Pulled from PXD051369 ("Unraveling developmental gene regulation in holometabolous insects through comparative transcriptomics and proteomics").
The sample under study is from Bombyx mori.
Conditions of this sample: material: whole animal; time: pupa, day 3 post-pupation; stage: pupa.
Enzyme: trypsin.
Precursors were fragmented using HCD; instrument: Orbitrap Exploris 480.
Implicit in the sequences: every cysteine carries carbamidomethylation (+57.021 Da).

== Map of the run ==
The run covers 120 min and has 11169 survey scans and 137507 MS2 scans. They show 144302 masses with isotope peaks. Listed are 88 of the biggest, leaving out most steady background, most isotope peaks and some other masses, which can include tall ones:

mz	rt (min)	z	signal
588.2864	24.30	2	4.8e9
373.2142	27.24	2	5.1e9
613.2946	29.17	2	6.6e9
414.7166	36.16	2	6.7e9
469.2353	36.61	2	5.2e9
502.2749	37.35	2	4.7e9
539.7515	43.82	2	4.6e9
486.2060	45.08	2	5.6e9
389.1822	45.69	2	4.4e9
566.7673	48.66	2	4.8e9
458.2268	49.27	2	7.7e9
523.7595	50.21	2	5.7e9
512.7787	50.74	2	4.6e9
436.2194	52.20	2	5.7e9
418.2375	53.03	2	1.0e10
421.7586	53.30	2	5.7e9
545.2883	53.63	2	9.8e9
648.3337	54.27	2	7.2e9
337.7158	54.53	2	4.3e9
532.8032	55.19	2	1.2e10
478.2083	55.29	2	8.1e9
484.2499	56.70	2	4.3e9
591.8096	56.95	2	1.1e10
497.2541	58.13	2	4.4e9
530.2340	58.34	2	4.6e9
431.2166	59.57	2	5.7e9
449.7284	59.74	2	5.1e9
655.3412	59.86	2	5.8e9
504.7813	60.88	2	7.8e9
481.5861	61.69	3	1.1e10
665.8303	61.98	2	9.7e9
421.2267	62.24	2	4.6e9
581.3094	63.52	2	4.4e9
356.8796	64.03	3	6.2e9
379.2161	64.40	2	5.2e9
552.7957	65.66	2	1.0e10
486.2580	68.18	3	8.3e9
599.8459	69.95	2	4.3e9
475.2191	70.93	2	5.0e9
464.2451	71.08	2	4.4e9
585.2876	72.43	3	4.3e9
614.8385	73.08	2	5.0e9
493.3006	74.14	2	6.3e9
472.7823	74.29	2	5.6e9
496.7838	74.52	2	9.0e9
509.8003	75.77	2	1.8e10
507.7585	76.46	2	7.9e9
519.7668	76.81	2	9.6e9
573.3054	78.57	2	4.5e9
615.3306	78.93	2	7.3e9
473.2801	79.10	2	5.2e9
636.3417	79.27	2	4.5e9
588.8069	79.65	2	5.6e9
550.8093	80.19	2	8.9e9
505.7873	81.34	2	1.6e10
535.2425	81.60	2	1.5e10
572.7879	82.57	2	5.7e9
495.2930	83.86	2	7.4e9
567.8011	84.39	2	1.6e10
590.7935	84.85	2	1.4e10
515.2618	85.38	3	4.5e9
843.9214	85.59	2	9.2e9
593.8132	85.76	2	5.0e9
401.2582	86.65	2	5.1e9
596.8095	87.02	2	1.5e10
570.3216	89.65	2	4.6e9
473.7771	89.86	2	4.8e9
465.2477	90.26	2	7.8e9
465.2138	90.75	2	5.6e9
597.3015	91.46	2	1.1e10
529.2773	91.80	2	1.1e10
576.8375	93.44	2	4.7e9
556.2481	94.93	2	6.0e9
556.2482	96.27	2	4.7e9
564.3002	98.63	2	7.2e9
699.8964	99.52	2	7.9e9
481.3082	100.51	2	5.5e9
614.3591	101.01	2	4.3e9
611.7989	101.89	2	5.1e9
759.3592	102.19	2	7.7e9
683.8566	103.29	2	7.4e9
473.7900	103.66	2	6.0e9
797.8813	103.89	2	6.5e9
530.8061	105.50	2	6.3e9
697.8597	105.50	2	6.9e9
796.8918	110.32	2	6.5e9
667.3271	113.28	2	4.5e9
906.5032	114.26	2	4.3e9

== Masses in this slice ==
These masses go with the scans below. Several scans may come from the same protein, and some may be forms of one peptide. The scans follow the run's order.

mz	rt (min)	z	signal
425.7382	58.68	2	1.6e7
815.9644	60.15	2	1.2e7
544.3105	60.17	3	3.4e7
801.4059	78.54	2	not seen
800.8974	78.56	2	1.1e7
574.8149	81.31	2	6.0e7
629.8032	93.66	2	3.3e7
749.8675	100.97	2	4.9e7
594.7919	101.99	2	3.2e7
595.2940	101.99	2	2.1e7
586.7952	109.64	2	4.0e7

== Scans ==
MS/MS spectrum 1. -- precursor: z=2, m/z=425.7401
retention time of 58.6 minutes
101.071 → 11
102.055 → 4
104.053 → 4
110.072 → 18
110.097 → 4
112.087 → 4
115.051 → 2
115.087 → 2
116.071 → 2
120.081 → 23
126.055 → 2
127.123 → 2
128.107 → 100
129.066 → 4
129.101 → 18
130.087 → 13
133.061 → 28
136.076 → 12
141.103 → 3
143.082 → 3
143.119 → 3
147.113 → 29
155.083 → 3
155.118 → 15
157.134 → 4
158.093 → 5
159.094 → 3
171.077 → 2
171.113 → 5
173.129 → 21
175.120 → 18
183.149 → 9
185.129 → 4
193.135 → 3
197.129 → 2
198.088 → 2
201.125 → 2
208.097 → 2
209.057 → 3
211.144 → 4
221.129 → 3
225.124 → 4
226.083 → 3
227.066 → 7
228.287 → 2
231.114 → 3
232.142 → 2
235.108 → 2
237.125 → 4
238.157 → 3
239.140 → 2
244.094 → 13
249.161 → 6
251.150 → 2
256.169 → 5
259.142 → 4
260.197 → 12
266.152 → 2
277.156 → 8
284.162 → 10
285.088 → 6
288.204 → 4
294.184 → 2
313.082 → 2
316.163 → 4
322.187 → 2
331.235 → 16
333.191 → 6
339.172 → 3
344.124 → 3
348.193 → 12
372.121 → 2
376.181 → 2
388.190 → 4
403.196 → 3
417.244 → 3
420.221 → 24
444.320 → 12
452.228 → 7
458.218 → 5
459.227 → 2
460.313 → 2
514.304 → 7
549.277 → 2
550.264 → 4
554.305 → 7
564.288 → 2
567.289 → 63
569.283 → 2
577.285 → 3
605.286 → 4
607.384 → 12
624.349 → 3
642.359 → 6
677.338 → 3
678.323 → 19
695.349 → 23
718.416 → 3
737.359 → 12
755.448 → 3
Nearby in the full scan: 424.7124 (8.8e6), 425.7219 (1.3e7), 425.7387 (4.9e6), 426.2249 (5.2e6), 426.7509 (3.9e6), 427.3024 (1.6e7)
Plausible peptides:
1. DQYLALK: 85%
Source protein: Carboxylic ester hydrolase (A0A8R2G9B8)
Assigned peaks: 101.071: immonium Q | 129.101: y1-H2O | 130.087: y1-NH3 | 136.076: immonium Y | 147.113: y1 | 226.083: b2-H2O | 227.066: b2-NH3 | 244.094: b2 | 260.197: y2 | 331.235: y3 | 444.320: y4 | 607.384: y5 | 718.416: y6-NH3

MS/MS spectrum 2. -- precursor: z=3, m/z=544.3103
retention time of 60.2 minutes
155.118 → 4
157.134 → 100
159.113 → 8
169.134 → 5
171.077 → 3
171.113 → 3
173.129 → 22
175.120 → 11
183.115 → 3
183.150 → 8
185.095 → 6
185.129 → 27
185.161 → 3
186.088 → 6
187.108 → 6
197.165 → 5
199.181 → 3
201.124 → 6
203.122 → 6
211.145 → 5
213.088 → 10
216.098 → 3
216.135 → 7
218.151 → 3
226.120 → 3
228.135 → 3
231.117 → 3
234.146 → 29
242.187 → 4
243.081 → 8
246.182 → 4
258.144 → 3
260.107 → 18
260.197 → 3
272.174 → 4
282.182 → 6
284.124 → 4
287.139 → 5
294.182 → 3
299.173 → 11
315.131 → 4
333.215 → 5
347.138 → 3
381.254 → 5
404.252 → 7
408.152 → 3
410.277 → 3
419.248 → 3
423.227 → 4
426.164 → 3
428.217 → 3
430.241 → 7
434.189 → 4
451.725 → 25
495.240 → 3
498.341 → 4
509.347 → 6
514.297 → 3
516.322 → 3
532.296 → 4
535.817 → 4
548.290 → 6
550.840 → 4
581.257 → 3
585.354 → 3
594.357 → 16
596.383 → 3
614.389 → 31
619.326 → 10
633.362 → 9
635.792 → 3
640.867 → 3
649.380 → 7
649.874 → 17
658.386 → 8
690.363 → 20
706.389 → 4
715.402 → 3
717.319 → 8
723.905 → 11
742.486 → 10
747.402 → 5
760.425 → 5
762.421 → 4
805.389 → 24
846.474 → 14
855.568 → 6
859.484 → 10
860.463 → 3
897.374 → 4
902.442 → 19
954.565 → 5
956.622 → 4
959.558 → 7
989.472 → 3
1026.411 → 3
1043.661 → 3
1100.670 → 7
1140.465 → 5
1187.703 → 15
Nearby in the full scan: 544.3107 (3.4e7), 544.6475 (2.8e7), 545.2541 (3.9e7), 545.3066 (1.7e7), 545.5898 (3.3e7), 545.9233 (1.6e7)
Plausible peptides:
1. AIMQSGSTLKPIAVSK: 99%
Source protein: Carboxylic ester hydrolase (A0A8R2G9B8)
Assigned peaks: 157.134: a2 | 171.113: int. AV | 183.150: int. PI-CO | 185.129: b2 | 211.145: int. PI | 216.098: int. QS | 216.135: y2-H2O | 234.146: y2 | 242.187: int. LK | 258.144: int. AVS | 260.107: int. MQ | 282.182: int. PIA | 333.215: y3 | 347.138: int. MQS | 381.254: int. PIAV | 404.252: y4 | 410.277: int. KPIA | 550.840: y11++ | 585.354: y12-H2O++ | 594.357: y12++ | 596.383: y6-H2O | 614.389: y6 | 649.380: y13-H2O++ | 649.874: y13-NH3++ | 658.386: y13++ | 723.905: y14++ | 742.486: y7 | 855.568: y8 | 956.622: y9 | 1043.661: y10 | 1100.670: y11 | 1187.703: y12
Another precursor seems to contribute: VSPDAAEMLR [z=2] - 175.120: y1 | 187.108: b2 | 419.248: y3 | 548.290: y4 | 619.326: y5 | 690.363: y6 | 805.389: y7 | 902.442: y8 | 989.472: y9

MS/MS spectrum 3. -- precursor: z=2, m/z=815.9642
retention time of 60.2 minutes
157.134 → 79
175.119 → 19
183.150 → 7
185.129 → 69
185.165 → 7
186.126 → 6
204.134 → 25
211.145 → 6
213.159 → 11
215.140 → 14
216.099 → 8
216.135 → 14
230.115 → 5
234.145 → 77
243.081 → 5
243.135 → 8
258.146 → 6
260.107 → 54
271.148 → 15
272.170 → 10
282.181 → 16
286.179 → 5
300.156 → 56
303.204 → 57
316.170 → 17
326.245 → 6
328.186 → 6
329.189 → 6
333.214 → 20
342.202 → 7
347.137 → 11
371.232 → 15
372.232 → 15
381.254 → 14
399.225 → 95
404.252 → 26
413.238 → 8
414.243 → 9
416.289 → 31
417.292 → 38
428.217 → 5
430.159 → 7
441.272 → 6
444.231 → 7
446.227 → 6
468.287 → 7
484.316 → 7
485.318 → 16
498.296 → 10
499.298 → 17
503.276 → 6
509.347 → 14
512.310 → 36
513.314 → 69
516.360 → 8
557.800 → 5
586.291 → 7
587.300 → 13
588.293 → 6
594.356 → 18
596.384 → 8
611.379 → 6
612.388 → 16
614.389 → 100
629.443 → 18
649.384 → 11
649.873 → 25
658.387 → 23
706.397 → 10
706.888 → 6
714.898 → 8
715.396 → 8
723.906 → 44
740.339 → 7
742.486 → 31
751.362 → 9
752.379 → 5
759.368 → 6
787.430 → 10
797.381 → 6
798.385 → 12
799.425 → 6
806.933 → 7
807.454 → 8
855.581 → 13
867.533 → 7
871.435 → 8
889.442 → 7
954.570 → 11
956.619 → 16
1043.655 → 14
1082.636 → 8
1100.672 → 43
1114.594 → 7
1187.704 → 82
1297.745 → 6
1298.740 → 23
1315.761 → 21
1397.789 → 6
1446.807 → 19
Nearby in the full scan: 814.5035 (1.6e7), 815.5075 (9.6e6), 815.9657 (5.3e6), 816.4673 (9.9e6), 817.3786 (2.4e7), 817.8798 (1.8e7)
Same neutral mass as scan 2, in a different charge state and at about the same time. The peaks in common include that scan's y8, y9, y10, y11, y12, y12++, y13++ and y14++.
Plausible peptides:
1. AIMQSGSTLKPIAVSK: 99%
Source protein: Carboxylic ester hydrolase (A0A8R2G9B8)
Assigned peaks: 157.134: a2 | 183.150: int. PI-CO | 185.129: b2 | 211.145: int. PI | 215.140: int. TL | 216.099: int. QS | 216.135: y2-H2O | 234.145: y2 | 258.146: int. AVS | 260.107: int. MQ | 282.181: int. PIA | 316.170: b3 | 333.214: y3 | 371.232: int. IAVS | 381.254: int. PIAV | 404.252: y4 | 444.231: b4 | 468.287: int. PIAVS | 557.800: b11++ | 594.356: y12++ | 596.384: y6-H2O | 614.389: y6 | 649.384: y13-H2O++ | 649.873: b13++ | 658.387: y13++ | 714.898: y14-H2O++ | 715.396: y14-NH3++ | 723.906: y14++ | 742.486: y7 | 807.454: precursor-NH3++ | 855.581: y8 | 871.435: b9-H2O | 889.442: b9 | 956.619: y9 | 1043.655: y10 | 1100.672: y11 | 1114.594: b11 | 1187.704: y12 | 1297.745: y13-H2O | 1315.761: y13 | 1397.789: b14 | 1446.807: y14

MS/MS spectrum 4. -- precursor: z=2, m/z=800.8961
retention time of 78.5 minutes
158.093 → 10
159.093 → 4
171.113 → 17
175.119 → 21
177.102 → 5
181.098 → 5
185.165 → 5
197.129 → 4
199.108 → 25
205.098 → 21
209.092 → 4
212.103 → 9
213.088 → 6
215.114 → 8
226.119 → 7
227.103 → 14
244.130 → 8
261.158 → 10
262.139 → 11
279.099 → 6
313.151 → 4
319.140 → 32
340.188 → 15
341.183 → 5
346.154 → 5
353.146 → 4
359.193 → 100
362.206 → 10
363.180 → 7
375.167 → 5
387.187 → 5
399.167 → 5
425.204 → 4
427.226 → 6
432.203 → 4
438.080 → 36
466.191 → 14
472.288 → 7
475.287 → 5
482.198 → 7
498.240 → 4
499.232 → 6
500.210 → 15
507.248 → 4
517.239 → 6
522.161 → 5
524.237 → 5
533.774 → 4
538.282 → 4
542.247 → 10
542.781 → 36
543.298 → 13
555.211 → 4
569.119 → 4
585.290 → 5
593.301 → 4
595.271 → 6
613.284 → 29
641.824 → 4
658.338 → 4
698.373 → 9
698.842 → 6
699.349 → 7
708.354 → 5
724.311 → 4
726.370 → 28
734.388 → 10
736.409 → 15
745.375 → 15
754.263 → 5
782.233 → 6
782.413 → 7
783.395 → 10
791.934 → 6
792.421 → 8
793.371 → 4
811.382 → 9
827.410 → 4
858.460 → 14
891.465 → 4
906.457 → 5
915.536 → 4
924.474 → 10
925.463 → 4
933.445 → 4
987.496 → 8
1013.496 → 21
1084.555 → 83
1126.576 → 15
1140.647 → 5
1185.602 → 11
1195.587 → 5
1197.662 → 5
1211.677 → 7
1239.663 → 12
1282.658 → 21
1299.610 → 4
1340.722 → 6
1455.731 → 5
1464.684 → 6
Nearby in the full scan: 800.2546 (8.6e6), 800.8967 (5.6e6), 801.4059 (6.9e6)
Plausible peptides:
1. FGNPTPEISDAIPDK: 99%
Source protein: Carboxylic ester hydrolase (A0A8R2G9B8)
Assigned peaks: 177.102: a2 | 205.098: b2 | 244.130: y2-H2O | 262.139: y2 | 313.151: int. NPT | 319.140: b3 | 340.188: int. PEI | 341.183: y3-H2O | 359.193: y3 | 387.187: int. ISDA | 399.167: b4-NH3 | 425.204: int. PTPE | 499.232: b5-H2O | 500.210: b5-NH3 | 517.239: b5 | 533.774: y10-H2O++ | 542.247: int. PEISD | 542.781: y10++ | 593.301: y11++ | 613.284: int. PEISDA | 641.824: y12++ | 658.338: y6 | 698.842: y13++ | 699.349: y13++ iso1 | 745.375: y7 | 858.460: y8 | 987.496: y9 | 1084.555: y10 | 1185.602: y11 | 1282.658: y12

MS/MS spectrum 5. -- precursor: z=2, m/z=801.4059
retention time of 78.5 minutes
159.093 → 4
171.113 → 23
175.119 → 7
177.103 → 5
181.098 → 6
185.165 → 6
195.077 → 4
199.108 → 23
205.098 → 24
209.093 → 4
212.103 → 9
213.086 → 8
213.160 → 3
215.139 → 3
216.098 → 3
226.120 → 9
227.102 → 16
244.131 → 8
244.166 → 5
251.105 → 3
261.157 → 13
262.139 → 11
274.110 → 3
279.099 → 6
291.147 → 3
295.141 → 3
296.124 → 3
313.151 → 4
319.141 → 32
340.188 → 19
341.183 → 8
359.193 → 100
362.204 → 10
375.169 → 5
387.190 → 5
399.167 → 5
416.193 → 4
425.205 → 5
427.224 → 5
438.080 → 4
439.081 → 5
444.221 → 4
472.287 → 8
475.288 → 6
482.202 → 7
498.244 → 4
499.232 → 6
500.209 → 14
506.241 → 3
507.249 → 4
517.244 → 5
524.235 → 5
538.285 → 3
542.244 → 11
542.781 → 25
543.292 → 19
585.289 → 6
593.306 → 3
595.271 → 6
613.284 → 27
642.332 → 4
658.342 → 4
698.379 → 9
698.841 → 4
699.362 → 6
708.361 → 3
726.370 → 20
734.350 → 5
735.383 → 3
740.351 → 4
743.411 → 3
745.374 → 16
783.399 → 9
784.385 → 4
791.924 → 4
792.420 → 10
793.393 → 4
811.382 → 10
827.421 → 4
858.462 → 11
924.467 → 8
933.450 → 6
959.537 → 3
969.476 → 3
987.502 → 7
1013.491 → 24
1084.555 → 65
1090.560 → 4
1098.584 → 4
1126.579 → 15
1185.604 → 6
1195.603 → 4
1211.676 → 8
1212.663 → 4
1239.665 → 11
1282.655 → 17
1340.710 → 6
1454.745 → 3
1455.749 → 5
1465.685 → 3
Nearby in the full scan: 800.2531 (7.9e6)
Plausible peptides:
1. FGNPTPEISDAIPDK with an M+1 precursor: 90%
Source protein: Carboxylic ester hydrolase (A0A8R2G9B8)
Assigned peaks: 171.113: int. PT-CO | 177.103: a2 | 181.098: int. PT-H2O | 199.108: int. PT | 205.098: b2 | 209.093: int. PE-H2O | 212.103: int. NP | 213.086: int. PD | 227.102: int. PE | 244.131: y2-H2O | 262.139: y2 | 291.147: a3 | 295.141: int. NPT-H2O | 313.151: int. NPT | 319.141: b3 | 340.188: int. PEI | 341.183: y3-H2O | 359.193: y3 | 387.190: int. ISDA | 399.167: b4-NH3 | 416.193: b4 | 425.205: int. PTPE | 499.232: b5-H2O | 517.244: b5 | 538.285: int. PTPEI | 542.244: int. PEISD | 542.781: y10++ | 593.306: y11++ | 613.284: int. PEISDA | 658.342: y6 | 745.374: y7 | 858.462: y8 | 987.502: y9 | 1084.555: y10 | 1185.604: y11 | 1282.655: y12

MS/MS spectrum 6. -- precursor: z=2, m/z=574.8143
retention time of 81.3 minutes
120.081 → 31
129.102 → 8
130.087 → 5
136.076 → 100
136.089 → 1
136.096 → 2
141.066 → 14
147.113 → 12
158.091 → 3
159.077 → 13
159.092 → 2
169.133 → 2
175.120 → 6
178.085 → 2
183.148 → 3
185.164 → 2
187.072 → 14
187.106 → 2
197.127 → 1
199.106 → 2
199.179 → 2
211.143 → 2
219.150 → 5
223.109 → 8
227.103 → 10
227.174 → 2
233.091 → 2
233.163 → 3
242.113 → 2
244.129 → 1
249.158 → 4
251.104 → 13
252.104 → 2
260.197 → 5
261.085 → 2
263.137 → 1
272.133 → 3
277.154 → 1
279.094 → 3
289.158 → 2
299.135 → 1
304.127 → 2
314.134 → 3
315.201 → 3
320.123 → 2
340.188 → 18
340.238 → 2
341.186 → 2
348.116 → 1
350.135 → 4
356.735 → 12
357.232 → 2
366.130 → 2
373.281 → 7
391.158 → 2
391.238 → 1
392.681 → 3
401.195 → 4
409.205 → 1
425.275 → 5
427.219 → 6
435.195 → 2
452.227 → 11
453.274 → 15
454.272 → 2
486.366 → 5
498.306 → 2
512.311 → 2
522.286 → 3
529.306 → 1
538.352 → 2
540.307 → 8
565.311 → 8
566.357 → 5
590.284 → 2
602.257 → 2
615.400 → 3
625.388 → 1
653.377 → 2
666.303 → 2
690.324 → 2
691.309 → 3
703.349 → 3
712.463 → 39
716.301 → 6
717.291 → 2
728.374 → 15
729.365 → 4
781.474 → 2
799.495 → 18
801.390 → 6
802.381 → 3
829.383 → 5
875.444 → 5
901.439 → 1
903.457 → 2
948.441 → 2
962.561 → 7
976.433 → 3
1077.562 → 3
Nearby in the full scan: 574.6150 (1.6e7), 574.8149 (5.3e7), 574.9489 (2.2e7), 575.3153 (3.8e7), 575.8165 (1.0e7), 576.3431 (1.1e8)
Plausible peptides:
1. ADYSPELLIK: 99%
Source protein: Carboxylic ester hydrolase (A0A8R2G9B8)
Assigned peaks: 129.102: y1-H2O | 130.087: y1-NH3 | 136.076: immonium Y | 147.113: y1 | 159.077: a2 | 187.072: b2 | 199.106: int. PE-CO | 199.179: int. LL-CO | 223.109: int. YS-CO | 227.103: int. PE | 227.174: int. LL | 233.091: int. YS-H2O | 251.104: int. YS | 260.197: y2 | 314.134: int. SPE | 340.188: int. PEL | 350.135: b3 | 356.735: y6++ | 366.130: int. DYS | 373.281: y3 | 427.219: int. SPEL | 453.274: int. PELL | 486.366: y4 | 566.357: int. PELLI | 712.463: y6 | 799.495: y7 | 962.561: y8

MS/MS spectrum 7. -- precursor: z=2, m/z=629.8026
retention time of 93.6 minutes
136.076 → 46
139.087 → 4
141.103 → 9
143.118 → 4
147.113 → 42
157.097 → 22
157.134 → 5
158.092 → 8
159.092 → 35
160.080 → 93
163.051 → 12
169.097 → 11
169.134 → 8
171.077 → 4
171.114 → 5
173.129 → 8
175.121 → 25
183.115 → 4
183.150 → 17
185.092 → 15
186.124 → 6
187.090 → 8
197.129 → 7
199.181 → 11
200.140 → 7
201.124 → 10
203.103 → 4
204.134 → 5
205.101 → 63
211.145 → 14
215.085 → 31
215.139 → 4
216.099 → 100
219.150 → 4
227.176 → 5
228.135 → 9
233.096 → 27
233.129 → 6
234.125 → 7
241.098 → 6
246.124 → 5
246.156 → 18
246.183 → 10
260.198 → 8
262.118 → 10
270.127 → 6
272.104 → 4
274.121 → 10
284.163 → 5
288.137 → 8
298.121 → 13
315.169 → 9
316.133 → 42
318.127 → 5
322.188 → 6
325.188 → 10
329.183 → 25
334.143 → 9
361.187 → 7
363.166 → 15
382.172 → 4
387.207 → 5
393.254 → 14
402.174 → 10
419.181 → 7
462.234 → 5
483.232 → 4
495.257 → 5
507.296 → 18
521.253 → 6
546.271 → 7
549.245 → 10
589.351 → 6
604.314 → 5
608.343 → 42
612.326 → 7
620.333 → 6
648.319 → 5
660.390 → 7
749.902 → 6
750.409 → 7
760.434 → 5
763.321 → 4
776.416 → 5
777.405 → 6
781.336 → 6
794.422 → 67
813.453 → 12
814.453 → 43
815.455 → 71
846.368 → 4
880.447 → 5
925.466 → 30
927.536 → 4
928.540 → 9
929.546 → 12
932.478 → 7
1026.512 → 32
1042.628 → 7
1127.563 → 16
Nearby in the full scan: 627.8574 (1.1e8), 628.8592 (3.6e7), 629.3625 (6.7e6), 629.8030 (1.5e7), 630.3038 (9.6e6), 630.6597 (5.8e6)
Plausible peptides:
1. MTKMWTDFAK: 50%
Source protein: Carboxylic ester hydrolase (A0A8R2G9B8), if the peptide is right
Assigned peaks: 147.113: y1 | 159.092: immonium W | 200.140: y2-H2O | 201.124: y2-NH3 | 205.101: a2 | 215.085: b2-H2O | 233.096: b2 | 462.234: y4-H2O | 1026.512: y8 | 1127.563: y9

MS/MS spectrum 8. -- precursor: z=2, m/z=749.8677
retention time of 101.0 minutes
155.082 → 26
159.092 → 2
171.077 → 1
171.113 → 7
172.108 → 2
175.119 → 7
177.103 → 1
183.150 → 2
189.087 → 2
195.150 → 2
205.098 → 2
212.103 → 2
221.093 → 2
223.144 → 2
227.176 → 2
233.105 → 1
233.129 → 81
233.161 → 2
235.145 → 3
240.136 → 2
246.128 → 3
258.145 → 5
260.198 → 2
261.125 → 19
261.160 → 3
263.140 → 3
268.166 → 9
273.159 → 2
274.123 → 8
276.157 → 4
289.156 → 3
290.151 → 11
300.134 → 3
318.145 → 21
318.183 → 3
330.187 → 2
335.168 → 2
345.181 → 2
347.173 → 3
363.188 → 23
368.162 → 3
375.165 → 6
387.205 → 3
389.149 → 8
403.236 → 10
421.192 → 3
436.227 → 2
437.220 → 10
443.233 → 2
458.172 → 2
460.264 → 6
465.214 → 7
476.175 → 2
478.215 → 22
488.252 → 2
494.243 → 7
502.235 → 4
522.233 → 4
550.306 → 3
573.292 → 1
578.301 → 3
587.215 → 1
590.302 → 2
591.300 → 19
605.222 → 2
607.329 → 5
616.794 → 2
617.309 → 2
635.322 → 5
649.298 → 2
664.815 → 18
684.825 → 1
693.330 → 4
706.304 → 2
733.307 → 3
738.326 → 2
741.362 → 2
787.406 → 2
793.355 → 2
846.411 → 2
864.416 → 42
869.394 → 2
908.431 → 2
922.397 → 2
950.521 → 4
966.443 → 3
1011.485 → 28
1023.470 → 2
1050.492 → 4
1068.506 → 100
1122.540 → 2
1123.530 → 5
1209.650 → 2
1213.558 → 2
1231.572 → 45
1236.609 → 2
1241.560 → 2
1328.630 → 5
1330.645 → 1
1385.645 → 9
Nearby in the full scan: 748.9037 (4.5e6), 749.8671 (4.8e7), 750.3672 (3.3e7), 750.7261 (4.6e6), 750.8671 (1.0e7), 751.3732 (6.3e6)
Plausible peptides:
1. LGPYGFLCLDSEK: 99%
Source protein: Carboxylic ester hydrolase (A0A8R2G9B8)
Assigned peaks: 155.082: int. GP | 171.113: b2 | 177.103: int. GF-CO | 205.098: int. GF | 221.093: int. YG | 233.129: int. PY-CO | 246.128: int. LC-CO | 258.145: y2-H2O | 261.125: int. PY | 261.160: int. FL | 268.166: b3 | 274.123: int. LC | 276.157: y2 | 318.145: int. GPY | 318.183: int. GFL | 345.181: y3-H2O | 363.188: y3 | 368.162: int. YGF | 375.165: int. GPYG | 387.205: int. LCL | 389.149: int. CLD | 421.192: int. FLC | 465.214: int. PYGF | 478.215: y4 | 488.252: b5 | 502.235: int. LCLD | 573.292: y5-H2O | 578.301: int. PYGFL | 591.300: y5 | 607.329: a6 | 617.309: b6-H2O | 635.322: b6 | 664.815: y11++ | 693.330: y12++ | 738.326: int. PYGFLC | 741.362: precursor-NH3++ | 846.411: y7-H2O | 864.416: y7 | 908.431: b8 | 1011.485: y8 | 1050.492: y9-H2O | 1068.506: y9 | 1213.558: y10-H2O | 1231.572: y10 | 1328.630: y11 | 1385.645: y12

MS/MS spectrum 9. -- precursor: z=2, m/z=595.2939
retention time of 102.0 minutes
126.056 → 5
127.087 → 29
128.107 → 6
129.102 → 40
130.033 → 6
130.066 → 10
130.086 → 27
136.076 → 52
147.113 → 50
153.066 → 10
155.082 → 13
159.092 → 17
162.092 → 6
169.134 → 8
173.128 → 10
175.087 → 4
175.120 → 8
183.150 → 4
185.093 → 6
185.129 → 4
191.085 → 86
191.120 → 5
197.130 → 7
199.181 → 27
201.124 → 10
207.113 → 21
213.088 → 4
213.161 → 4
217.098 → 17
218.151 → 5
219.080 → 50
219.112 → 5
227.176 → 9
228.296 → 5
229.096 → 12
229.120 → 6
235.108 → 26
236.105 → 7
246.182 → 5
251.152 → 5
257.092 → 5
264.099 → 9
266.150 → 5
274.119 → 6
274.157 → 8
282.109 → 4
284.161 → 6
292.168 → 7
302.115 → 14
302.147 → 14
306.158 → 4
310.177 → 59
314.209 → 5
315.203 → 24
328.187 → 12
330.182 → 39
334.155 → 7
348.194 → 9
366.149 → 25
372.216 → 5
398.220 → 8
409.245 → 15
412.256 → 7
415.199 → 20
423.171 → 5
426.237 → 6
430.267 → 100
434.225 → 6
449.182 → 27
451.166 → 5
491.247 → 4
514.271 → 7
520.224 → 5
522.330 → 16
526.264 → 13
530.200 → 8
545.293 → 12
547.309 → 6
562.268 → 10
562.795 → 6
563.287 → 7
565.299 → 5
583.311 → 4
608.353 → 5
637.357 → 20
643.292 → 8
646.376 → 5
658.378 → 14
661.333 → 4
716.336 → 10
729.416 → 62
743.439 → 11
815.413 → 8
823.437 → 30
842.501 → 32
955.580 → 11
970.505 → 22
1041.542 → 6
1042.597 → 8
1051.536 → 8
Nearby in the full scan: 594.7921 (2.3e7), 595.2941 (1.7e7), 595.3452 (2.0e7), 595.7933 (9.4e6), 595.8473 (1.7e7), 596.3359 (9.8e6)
Plausible peptides:
1. M[Oxidation]AFWDLVYK with an M+1 precursor: 99%
Source protein: Carboxylic ester hydrolase (A0A8R2G9B8)
Assigned peaks: 129.102: y1-H2O | 130.086: y1-NH3 | 136.076: immonium Y | 147.113: y1 | 155.082: b2-CH4SO | 159.092: immonium W | 191.085: a2 | 219.080: b2 | 292.168: y2-H2O | 310.177: y2 | 328.187: int. DLV | 366.149: b3 | 409.245: y3 | 415.199: int. WDL | 449.182: int. FWD | 491.247: int. DLVY | 514.271: int. WDLV | 520.224: int. AFWD | 522.330: y4 | 562.268: int. FWDL | 562.795: precursor-CH4SO++ | 637.357: y5 | 815.413: b7-CH4SO | 823.437: y6 | 970.505: y7 | 1041.542: y8

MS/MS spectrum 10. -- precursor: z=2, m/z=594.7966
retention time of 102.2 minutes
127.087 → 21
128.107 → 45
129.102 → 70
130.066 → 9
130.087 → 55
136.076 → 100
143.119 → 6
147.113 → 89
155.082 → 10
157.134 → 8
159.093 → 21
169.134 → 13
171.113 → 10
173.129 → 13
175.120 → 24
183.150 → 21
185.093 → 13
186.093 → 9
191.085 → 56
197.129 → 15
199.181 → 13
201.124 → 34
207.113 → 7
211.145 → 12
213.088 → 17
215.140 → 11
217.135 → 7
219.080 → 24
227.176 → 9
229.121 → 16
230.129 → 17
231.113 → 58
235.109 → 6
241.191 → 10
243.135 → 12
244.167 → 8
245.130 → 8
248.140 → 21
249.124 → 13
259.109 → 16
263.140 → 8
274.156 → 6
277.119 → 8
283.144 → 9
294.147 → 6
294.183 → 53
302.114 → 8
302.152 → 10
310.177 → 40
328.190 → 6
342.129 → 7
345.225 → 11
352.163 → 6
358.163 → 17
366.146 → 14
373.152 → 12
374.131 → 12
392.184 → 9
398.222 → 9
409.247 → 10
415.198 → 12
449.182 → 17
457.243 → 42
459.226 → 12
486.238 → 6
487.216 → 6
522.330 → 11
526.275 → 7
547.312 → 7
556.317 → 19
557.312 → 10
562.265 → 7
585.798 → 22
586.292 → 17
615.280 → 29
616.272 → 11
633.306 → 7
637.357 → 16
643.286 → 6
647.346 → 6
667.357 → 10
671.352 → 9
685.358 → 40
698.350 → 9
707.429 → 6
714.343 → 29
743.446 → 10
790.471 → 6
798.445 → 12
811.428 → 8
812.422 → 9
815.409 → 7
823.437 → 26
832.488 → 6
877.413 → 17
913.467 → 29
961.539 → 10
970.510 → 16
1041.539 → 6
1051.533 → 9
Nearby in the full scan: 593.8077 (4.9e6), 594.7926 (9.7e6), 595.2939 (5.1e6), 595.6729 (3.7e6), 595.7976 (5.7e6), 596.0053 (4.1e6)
Plausible peptides:
1. M[Oxidation]AFWDLVYK: 90%
Source protein: Carboxylic ester hydrolase (A0A8R2G9B8)
Assigned peaks: 129.102: y1-H2O | 130.087: y1-NH3 | 136.076: immonium Y | 147.113: y1 | 155.082: b2-CH4SO | 159.093: immonium W | 191.085: a2 | 219.080: b2 | 302.152: b3-CH4SO | 310.177: y2 | 328.190: int. DLV | 366.146: b3 | 409.247: y3 | 415.198: int. WDL | 449.182: int. FWD | 522.330: y4 | 562.265: int. FWDL | 637.357: y5 | 815.409: b7-CH4SO | 823.437: y6 | 970.510: y7 | 1041.539: y8
Another precursor seems to contribute: QFDIEVYFK [z=2] - 294.183: y2 | 457.243: y3 | 556.317: y4 | 685.358: y5 | 798.445: y6 | 913.467: y7

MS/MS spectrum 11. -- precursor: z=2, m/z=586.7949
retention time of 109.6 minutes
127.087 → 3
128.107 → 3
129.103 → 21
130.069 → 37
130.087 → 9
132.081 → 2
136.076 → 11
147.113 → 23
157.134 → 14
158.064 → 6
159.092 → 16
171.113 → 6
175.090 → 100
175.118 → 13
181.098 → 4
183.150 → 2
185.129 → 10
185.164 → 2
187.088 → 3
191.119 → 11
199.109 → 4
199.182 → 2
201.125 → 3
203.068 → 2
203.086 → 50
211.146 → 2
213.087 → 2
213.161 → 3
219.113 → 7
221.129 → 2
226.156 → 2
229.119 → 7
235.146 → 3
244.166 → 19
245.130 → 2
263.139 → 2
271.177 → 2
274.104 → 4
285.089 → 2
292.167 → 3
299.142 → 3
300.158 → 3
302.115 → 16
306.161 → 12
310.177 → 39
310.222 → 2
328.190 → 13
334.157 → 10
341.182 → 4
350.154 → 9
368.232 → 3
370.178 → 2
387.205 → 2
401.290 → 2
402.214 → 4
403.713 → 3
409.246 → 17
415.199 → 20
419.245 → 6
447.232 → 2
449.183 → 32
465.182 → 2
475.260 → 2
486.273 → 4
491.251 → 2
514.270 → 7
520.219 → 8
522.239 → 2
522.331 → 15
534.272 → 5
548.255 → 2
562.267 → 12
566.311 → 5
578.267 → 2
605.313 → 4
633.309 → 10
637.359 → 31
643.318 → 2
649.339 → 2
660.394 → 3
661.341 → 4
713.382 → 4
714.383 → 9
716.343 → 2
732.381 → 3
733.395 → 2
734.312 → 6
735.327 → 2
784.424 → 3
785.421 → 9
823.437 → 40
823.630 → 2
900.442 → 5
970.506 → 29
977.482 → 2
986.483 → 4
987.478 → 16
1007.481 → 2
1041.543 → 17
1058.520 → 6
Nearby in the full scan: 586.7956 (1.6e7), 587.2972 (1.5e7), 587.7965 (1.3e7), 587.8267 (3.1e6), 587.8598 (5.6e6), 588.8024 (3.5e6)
Against scan 10, this peptide measures about 16.00 Da lighter. Recurring here: that scan's y1, y2, y3, y4, y5, y6, y7 and y8.
Plausible peptides:
1. MAFWDLVYK: 99%
Source protein: Carboxylic ester hydrolase (A0A8R2G9B8)
Assigned peaks: 129.103: y1-H2O | 130.087: y1-NH3 | 136.076: immonium Y | 147.113: y1 | 159.092: immonium W | 175.090: a2 | 185.164: int. LV-CO | 191.119: int. AF-CO | 201.125: int. DL-CO | 203.086: b2 | 213.161: int. LV | 219.113: int. AF | 229.119: int. DL | 235.146: int. VY-CO | 263.139: int. VY | 292.167: y2-H2O | 302.115: int. WD | 306.161: int. FW-CO | 310.177: y2 | 328.190: int. DLV | 334.157: int. FW | 350.154: b3 | 403.713: y6-NH3++ | 409.246: y3 | 415.199: int. WDL | 449.183: int. FWD | 491.251: int. DLVY | 514.270: int. WDLV | 520.219: int. AFWD | 522.331: y4 | 562.267: int. FWDL | 637.359: y5 | 823.437: y6 | 970.506: y7 | 1041.543: y8

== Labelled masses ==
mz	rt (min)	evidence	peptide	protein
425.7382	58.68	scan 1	DQYLALK	Carboxylic ester hydrolase (A0A8R2G9B8)
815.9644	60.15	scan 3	AIMQSGSTLKPIAVSK	Carboxylic ester hydrolase (A0A8R2G9B8)
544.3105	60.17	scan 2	AIMQSGSTLKPIAVSK	Carboxylic ester hydrolase (A0A8R2G9B8)
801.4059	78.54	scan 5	FGNPTPEISDAIPDK with an M+1 precursor	Carboxylic ester hydrolase (A0A8R2G9B8)
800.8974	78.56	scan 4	FGNPTPEISDAIPDK	Carboxylic ester hydrolase (A0A8R2G9B8)
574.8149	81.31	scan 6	ADYSPELLIK	Carboxylic ester hydrolase (A0A8R2G9B8)
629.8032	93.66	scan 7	MTKMWTDFAK (only a guess)	Carboxylic ester hydrolase (A0A8R2G9B8), if the peptide is right
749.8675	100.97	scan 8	LGPYGFLCLDSEK	Carboxylic ester hydrolase (A0A8R2G9B8)
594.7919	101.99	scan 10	M[Oxidation]AFWDLVYK	Carboxylic ester hydrolase (A0A8R2G9B8)
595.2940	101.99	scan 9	M[Oxidation]AFWDLVYK with an M+1 precursor	Carboxylic ester hydrolase (A0A8R2G9B8)
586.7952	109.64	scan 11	MAFWDLVYK	Carboxylic ester hydrolase (A0A8R2G9B8)

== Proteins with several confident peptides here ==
- Scans 1, 2, 3, 4, 5, 6, 8, 9, 10 and 11: 6 peptides of Carboxylic ester hydrolase (A0A8R2G9B8). These scans cover residues 131-140, 152-164, 173-179, 222-237, 467-481 and 509-517 of its 530 residues. Scan 7 may belong here too.